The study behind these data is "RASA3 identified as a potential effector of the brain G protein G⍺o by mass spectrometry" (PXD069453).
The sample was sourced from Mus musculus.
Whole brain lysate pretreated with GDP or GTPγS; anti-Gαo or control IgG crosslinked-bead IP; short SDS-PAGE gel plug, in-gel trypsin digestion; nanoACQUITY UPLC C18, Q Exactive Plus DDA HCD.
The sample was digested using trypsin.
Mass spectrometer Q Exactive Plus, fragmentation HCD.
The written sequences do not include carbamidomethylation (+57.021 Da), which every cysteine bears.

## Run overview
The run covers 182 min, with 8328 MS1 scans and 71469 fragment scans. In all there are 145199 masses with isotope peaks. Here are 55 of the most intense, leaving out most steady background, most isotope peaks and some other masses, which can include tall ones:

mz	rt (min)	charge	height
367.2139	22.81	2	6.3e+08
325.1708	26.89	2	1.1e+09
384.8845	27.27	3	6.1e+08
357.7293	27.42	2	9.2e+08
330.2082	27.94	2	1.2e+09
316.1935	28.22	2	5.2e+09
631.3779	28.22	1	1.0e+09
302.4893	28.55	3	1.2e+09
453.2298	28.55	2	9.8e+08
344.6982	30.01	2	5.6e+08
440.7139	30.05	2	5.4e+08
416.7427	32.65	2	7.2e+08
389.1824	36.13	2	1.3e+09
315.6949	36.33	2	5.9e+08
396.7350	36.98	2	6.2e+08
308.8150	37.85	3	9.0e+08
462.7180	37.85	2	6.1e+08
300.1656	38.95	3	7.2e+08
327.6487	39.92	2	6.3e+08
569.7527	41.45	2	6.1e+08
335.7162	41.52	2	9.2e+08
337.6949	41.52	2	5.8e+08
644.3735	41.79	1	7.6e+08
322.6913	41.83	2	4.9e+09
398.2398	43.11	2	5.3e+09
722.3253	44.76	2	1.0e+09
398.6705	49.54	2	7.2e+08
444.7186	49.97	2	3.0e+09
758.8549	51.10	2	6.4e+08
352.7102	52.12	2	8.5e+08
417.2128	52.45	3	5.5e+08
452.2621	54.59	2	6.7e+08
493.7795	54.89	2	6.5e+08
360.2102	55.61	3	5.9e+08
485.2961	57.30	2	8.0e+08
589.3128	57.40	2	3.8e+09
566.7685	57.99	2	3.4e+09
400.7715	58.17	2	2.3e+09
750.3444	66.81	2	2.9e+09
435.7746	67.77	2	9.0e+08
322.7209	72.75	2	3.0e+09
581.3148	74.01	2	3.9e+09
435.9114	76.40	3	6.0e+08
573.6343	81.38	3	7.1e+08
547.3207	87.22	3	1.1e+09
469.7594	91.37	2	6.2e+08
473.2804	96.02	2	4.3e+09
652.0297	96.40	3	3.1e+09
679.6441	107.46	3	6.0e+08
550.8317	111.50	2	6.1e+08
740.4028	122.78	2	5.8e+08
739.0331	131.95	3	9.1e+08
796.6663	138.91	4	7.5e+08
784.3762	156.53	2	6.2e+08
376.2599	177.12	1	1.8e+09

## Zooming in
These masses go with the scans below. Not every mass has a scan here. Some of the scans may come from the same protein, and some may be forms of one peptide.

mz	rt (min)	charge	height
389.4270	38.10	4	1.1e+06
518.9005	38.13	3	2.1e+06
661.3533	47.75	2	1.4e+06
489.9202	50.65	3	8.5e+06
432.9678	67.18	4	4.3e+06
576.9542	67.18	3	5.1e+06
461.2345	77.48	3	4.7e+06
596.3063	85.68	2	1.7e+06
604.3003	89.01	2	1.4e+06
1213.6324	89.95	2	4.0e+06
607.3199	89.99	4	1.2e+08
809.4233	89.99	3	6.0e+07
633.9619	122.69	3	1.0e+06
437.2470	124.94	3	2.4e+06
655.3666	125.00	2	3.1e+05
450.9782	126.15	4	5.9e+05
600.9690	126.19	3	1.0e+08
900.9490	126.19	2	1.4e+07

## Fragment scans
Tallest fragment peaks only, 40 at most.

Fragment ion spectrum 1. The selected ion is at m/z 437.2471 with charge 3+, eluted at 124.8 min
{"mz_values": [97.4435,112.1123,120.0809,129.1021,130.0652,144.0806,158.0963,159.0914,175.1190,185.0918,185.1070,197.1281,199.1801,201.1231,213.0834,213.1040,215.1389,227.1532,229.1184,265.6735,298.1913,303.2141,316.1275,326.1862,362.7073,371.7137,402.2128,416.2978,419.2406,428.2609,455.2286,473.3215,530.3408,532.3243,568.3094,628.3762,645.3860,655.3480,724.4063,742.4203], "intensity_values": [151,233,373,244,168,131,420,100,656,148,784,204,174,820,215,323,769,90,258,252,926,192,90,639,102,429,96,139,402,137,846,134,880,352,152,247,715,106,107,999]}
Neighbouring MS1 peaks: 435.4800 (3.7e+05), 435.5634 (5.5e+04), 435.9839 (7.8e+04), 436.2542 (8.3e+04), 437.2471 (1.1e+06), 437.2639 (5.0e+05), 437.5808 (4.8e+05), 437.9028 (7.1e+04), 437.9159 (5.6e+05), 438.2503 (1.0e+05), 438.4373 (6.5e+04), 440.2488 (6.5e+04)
Putative peptide: [Delta:H(2)C(2)]-IWEIPDGGLKR, 85%
Source protein: Coronin-2B (Coro2b, Q8BH44)
Assignments: a1 at 112.1123, Imm-W at 159.0914, y1 at 175.1190, y5²⁺ at 265.6735, a2 at 298.1913, y2 at 303.2141, internal-WE at 316.1275, b2 at 326.1862, y7-H2O²⁺ at 362.7073, y7²⁺ at 371.7137, y3 at 416.2978, b3 at 455.2286, y4 at 473.3215, y5 at 530.3408, b4 at 568.3094, y7-H2O at 724.4063, y7 at 742.4203

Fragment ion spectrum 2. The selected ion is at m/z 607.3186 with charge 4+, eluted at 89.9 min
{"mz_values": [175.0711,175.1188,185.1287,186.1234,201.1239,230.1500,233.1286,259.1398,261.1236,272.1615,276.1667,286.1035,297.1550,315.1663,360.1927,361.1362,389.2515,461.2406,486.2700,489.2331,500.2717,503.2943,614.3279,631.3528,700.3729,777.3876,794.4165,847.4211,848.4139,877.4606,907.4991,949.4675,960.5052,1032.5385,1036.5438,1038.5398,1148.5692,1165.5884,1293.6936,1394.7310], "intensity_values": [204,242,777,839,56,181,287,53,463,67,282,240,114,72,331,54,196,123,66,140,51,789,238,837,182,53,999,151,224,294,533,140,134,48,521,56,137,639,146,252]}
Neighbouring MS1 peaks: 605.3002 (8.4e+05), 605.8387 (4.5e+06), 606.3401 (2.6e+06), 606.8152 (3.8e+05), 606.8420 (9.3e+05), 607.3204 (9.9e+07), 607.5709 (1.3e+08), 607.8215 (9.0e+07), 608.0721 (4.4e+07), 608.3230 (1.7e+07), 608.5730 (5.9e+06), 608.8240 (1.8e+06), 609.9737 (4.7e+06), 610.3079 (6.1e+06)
Putative peptide: ALSSEGKPYVTKEELYQNLTR, 99%
Source protein: Spectrin alpha chain, non-erythrocytic 1 (Sptan1, P16546)
Assignments: internal-SS at 175.0711, y1 at 175.1188, b2 at 185.1287, y3-H2O²⁺ at 186.1234, internal-LS at 201.1239, internal-TK at 230.1500, internal-PY-CO at 233.1286, y2-NH3 at 259.1398, internal-PY at 261.1236, b3 at 272.1615, y2 at 276.1667, internal-EGK-H2O at 297.1550, internal-EGK at 315.1663, internal-PYV at 360.1927, internal-SSEG at 361.1362, y3 at 389.2515, internal-PYVT at 461.2406, y4-NH3 at 486.2700, internal-KEEL at 500.2717, y4 at 503.2943, y5-NH3 at 614.3279, y5 at 631.3528, y6-NH3 at 777.3876, y6 at 794.4165, y14²⁺ at 877.4606, y7 at 907.4991, b10 at 1032.5385, y8 at 1036.5438, y9-NH3 at 1148.5692, y9 at 1165.5884, y11 at 1394.7310

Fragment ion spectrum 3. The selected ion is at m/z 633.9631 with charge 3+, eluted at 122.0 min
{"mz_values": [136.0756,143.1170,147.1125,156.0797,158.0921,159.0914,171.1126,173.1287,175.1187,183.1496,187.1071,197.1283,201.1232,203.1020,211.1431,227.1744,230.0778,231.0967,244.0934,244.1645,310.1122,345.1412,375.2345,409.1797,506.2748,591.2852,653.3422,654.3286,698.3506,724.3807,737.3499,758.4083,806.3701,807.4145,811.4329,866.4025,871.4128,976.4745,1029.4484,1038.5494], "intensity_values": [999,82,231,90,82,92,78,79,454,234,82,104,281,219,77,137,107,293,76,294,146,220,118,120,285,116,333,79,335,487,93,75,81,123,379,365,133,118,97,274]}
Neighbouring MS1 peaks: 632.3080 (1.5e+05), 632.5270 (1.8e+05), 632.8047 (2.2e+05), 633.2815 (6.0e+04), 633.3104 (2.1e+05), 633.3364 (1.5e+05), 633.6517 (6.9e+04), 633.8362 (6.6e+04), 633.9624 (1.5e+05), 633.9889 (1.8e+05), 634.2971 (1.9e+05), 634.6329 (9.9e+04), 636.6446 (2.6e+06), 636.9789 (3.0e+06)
Putative peptide: DGHVSLQEYM[Oxidation]AFMISR, 99%
Source protein: Spectrin alpha chain, non-erythrocytic 1 (Sptan1, P16546)
Assignments: Imm-Y at 136.0756, y1-NH3 at 158.0921, internal-SL-CO at 173.1287, y1 at 175.1187, internal-VS at 187.1071, internal-SL at 201.1232, b3 at 310.1122, y3 at 375.2345, b4 at 409.1797, y4 at 506.2748, b6-H2O at 591.2852, y5 at 653.3422, y6 at 724.3807, b7 at 737.3499, y7-CH4SO at 807.4145, b8 at 866.4025, y7 at 871.4128, b9 at 1029.4484

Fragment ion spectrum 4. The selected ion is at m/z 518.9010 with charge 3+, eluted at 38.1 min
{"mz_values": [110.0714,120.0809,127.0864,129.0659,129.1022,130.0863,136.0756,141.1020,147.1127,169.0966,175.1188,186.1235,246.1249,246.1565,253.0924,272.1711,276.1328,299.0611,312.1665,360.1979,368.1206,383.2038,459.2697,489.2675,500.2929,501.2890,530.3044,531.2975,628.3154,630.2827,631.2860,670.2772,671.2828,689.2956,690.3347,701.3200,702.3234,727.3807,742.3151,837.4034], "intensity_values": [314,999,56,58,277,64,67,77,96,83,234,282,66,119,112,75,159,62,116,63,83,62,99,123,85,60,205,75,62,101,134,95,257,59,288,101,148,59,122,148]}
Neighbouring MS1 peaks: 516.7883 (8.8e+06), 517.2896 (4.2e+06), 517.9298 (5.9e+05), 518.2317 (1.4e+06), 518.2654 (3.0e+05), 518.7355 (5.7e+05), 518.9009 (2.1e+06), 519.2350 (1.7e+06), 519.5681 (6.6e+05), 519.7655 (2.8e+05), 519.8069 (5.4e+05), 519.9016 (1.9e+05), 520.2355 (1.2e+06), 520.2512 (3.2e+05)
Putative peptide: NVHDN[Deamidated]HFCAVNAR, 85% or N[Deamidated]VHDNHFCAVNAR, 10%
The fragments leave the site open.
Source protein: Coronin-2B (Coro2b, Q8BH44)
Assignments (top candidate): Imm-H at 110.0714, Imm-F at 120.0809, y1 at 175.1188, a2 at 186.1235, y2 at 246.1565, internal-HD at 253.0924, y3 at 360.1979, internal-HDN[Deamidated] at 368.1206, y4 at 459.2697, y5 at 530.3044, y6 at 690.3347, y7 at 837.4034

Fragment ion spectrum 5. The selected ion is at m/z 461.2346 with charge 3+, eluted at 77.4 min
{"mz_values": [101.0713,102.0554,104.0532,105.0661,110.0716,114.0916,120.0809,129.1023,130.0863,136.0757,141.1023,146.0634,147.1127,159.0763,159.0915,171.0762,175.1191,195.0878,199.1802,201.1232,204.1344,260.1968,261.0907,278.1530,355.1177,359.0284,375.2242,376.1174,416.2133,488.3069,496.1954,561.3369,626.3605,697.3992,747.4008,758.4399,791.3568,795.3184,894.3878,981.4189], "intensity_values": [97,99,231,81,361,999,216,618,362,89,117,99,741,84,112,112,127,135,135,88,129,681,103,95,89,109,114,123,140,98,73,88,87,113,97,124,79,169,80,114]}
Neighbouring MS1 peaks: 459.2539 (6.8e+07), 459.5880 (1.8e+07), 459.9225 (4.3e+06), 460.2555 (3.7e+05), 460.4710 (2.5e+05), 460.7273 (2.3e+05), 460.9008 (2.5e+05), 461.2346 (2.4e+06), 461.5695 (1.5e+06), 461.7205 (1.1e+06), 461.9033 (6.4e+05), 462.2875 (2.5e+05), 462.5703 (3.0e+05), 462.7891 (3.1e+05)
Putative peptide: [Acetyl]-VCGHQGNVLDIK, 90%
Source protein: Coronin-2B (Coro2b, Q8BH44)
Assignments: Imm-Q at 101.0713, Imm-H at 110.0716, a1 at 114.0916, y1-H2O at 129.1023, y1-NH3 at 130.0863, y1 at 147.1127, internal-GH at 195.0878, y2 at 260.1968, internal-CGH at 355.1177, y3 at 375.2242, y4 at 488.3069, b4 at 496.1954, y7 at 758.4399, b7 at 795.3184, b8 at 894.3878

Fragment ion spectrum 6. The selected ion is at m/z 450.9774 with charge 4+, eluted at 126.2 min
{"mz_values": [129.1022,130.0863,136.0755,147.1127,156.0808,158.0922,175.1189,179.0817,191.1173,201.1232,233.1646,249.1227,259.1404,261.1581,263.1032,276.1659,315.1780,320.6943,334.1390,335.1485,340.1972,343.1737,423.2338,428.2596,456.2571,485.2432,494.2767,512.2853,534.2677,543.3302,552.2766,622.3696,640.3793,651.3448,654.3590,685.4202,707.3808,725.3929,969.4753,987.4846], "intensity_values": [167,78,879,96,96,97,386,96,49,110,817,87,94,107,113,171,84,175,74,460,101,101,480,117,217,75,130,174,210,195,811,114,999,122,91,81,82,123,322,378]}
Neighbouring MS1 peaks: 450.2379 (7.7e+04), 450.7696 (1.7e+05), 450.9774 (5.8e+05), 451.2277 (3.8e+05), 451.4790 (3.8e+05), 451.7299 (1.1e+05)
Putative peptide: GRELPTAFDYVEFTR, 99%
Source protein: Spectrin alpha chain, non-erythrocytic 1 (Sptan1, P16546)
Assignments: Imm-Y at 136.0755, y1-NH3 at 158.0922, y1 at 175.1189, internal-FT at 249.1227, y2-NH3 at 259.1404, internal-FD at 263.1032, y2 at 276.1659, a3 at 315.1780, internal-AFD at 334.1390, b3 at 343.1737, y3 at 423.2338, a4 at 428.2596, b4 at 456.2571, b9-H2O²⁺ at 485.2432, y4-H2O at 534.2677, y4 at 552.2766, y5 at 651.3448, b6 at 654.3590, b7-H2O at 707.3808, b7 at 725.3929, b9-H2O at 969.4753, b9 at 987.4846

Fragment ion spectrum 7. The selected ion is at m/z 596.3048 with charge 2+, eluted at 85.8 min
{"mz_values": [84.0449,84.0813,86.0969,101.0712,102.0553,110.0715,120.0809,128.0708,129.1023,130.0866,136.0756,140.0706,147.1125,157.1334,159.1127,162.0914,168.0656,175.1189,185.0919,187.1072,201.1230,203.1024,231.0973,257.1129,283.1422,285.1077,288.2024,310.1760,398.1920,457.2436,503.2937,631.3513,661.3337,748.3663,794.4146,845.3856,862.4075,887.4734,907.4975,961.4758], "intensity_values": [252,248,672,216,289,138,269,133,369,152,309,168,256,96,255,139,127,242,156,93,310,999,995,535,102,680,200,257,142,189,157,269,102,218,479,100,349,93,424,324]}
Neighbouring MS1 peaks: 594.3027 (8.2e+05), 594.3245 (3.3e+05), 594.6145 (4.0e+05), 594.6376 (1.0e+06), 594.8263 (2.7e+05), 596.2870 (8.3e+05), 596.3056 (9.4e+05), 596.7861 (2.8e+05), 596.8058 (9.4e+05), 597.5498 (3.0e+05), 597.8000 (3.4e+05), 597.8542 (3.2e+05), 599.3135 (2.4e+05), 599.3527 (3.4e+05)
Against scan 2, the neutral mass is about 1234.65 Da lighter. Shared peaks include that scan's y1, y4, y5, y6 and y7.
Putative peptide: [Delta:H(2)C(2)]-EELYQNLTR, 85%
Source protein: Spectrin alpha chain, non-erythrocytic 1 (Sptan1, P16546)
Assignments: Imm-E-H2O at 84.0449, Imm-L/I at 86.0969, Imm-Q at 101.0712, Imm-E at 102.0553, a1 at 128.0708, Imm-Y at 136.0756, y1 at 175.1189, a2 at 257.1129, b2 at 285.1077, b3 at 398.1920, internal-QNLT at 457.2436, y4 at 503.2937, y5 at 631.3513, y6 at 794.4146, y7 at 907.4975

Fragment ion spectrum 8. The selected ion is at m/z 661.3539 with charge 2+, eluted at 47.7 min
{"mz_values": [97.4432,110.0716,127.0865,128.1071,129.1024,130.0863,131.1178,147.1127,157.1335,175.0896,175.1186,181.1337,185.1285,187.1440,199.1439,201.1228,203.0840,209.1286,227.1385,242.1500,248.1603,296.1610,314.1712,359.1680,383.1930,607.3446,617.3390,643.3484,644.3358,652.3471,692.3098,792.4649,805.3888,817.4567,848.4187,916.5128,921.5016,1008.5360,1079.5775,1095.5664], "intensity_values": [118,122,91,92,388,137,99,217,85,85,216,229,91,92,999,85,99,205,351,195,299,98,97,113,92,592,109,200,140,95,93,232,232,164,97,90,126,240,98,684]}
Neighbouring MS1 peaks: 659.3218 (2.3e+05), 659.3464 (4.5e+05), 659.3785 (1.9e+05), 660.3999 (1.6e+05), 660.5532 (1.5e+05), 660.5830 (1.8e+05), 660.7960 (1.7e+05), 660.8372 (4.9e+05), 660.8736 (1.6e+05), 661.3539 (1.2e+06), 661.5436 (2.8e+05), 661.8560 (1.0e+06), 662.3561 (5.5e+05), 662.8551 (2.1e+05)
Putative peptide: [Acetyl]-ALSSEGKPYVTK, 80%
Source protein: Spectrin alpha chain, non-erythrocytic 1 (Sptan1, P16546), if the peptide is right
Assignments: y1-H2O at 129.1024, y1-NH3 at 130.0863, y1 at 147.1127, a2 at 199.1439, internal-LS at 201.1228, b2-H2O at 209.1286, b2 at 227.1385, y2 at 248.1603, b3-H2O at 296.1610, b3 at 314.1712, b4-H2O at 383.1930, y5 at 607.3446, parent-H2O²⁺ at 652.3471, y7 at 792.4649, y8 at 921.5016, y9 at 1008.5360, y10 at 1095.5664

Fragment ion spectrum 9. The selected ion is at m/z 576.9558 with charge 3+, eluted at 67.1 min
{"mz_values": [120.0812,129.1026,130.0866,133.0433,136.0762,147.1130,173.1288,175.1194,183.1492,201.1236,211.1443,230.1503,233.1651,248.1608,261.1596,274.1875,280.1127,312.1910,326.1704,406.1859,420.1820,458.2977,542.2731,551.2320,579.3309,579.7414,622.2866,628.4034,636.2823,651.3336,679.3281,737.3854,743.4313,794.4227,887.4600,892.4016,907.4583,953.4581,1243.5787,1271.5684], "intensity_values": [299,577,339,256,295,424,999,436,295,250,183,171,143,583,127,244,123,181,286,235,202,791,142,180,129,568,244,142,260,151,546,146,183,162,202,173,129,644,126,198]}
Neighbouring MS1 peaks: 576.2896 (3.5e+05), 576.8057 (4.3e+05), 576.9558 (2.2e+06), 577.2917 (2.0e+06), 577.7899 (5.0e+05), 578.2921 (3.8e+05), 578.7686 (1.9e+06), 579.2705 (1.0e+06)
Putative peptide: AANREHCFDGIPITK, 99%
Source protein: Coronin-2B (Coro2b, Q8BH44)
Assignments: Imm-F at 120.0812, y1-H2O at 129.1026, y1-NH3 at 130.0866, Imm-C(cam) at 133.0433, y1 at 147.1130, internal-IP-CO at 183.1492, internal-IP at 211.1443, y2-H2O at 230.1503, y2 at 248.1608, internal-PIT at 312.1910, b7²⁺ at 420.1820, y4 at 458.2977, b5 at 542.2731, b9²⁺ at 551.2320, b10²⁺ at 579.7414, y6 at 628.4034, b11²⁺ at 636.2823, a6 at 651.3336, b6 at 679.3281, y7 at 743.4313, b11 at 1271.5684

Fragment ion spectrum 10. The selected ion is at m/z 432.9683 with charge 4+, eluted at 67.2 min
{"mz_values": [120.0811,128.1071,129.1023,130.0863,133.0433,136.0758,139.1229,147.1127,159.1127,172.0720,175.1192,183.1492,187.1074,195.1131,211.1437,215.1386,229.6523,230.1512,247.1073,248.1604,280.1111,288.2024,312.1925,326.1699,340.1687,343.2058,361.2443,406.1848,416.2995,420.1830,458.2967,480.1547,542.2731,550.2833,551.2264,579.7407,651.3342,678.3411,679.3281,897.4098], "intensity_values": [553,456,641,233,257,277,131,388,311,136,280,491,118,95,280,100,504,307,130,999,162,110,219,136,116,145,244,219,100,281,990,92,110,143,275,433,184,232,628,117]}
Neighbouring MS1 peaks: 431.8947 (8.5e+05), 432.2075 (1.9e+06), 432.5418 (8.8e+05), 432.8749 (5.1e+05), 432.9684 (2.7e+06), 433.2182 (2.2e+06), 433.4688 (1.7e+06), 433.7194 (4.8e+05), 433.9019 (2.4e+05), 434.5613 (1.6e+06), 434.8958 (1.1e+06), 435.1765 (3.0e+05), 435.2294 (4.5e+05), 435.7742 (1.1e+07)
The same neutral mass as scan 9, in a different charge state and at about the same time. The peaks in common include scan 9's b5, b6, b7²⁺, b9²⁺, b10²⁺, y1, y2 and y4.
Putative peptide: AANREHCFDGIPITK, 99%
Source protein: Coronin-2B (Coro2b, Q8BH44)
Assignments: Imm-F at 120.0811, y1-H2O at 129.1023, y1-NH3 at 130.0863, Imm-C(cam) at 133.0433, y1 at 147.1127, internal-IP-CO at 183.1492, internal-IP at 211.1437, internal-IT at 215.1386, y4²⁺ at 229.6523, y2-H2O at 230.1512, y2 at 248.1604, internal-PIT at 312.1925, b6²⁺ at 340.1687, y3 at 361.2443, b7²⁺ at 420.1830, y4 at 458.2967, internal-CFDG at 480.1547, b5 at 542.2731, b9²⁺ at 551.2264, b10²⁺ at 579.7407, a6 at 651.3342, b6 at 679.3281

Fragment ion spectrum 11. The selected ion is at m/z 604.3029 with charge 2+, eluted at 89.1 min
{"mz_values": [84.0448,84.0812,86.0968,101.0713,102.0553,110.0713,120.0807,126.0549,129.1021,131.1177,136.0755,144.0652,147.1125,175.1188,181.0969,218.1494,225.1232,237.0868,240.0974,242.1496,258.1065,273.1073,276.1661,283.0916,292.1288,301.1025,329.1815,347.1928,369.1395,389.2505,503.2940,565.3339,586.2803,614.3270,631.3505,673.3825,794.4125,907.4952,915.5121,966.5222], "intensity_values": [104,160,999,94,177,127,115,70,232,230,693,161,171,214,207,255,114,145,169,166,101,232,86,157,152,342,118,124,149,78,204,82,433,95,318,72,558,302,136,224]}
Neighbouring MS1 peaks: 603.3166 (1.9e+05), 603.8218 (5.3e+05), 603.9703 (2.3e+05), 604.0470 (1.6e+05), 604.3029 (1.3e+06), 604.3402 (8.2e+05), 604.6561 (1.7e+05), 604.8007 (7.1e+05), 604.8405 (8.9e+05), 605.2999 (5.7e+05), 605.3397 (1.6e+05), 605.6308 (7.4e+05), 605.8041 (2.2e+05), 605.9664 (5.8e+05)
Compared with scan 7, the neutral mass is about 16.00 Da heavier. The peaks in common include that scan's y1, y4, y5, y6 and y7. Moved by the same mass: that scan's b2 to 301.1025.
Putative peptide: [Acetyl]-EELYQNLTR, 80%
Source protein: Spectrin alpha chain, non-erythrocytic 1 (Sptan1, P16546), if the peptide is right
Assignments: Imm-E-H2O at 84.0448, Imm-L/I at 86.0968, Imm-Q at 101.0713, Imm-E at 102.0553, Imm-Y at 136.0755, a1 at 144.0652, y1 at 175.1188, a2 at 273.1073, y2 at 276.1661, b2-H2O at 283.0916, internal-YQ at 292.1288, b2 at 301.1025, internal-NLT at 329.1815, y3 at 389.2505, y4 at 503.2940, y5-NH3 at 614.3270, y5 at 631.3505, y6 at 794.4125, y7 at 907.4952

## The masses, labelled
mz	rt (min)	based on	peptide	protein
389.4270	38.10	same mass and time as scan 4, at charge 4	NVHDN[Deamidated]HFCAVNAR (site uncertain)	Coro2b
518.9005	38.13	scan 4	NVHDN[Deamidated]HFCAVNAR (site uncertain)	Coro2b
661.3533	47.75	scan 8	[Acetyl]-ALSSEGKPYVTK (uncertain)	Sptan1, if the peptide is right
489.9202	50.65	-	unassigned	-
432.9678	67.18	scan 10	AANREHCFDGIPITK	Coro2b
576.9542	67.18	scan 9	AANREHCFDGIPITK	Coro2b
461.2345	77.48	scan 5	[Acetyl]-VCGHQGNVLDIK	Coro2b
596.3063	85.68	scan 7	[Delta:H(2)C(2)]-EELYQNLTR	Sptan1
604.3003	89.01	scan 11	[Acetyl]-EELYQNLTR (uncertain)	Sptan1, if the peptide is right
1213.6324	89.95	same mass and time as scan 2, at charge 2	ALSSEGKPYVTKEELYQNLTR	Sptan1
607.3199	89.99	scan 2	ALSSEGKPYVTKEELYQNLTR	Sptan1
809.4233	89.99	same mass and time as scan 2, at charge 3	ALSSEGKPYVTKEELYQNLTR	Sptan1
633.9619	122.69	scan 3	DGHVSLQEYM[Oxidation]AFMISR	Sptan1
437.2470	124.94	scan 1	[Delta:H(2)C(2)]-IWEIPDGGLKR	Coro2b
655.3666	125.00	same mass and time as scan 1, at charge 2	[Delta:H(2)C(2)]-IWEIPDGGLKR	Coro2b
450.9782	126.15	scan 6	GRELPTAFDYVEFTR	Sptan1
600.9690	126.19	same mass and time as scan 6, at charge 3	GRELPTAFDYVEFTR	Sptan1
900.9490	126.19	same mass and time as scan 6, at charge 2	GRELPTAFDYVEFTR	Sptan1

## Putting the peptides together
- Scans 1, 4, 5, 9 and 10: 4 peptides of Coronin-2B (Coro2b, Q8BH44). These scans cover residues 24-51, 83-94 and 114-124 of its 480 residues.
- Scans 2, 3, 6 and 7: 4 peptides of Spectrin alpha chain, non-erythrocytic 1 (Sptan1, P16546). These scans cover residues 2383-2398, 2415-2435 and 2453-2467 of its 2472 residues. Scans 8 and 11 may belong here too.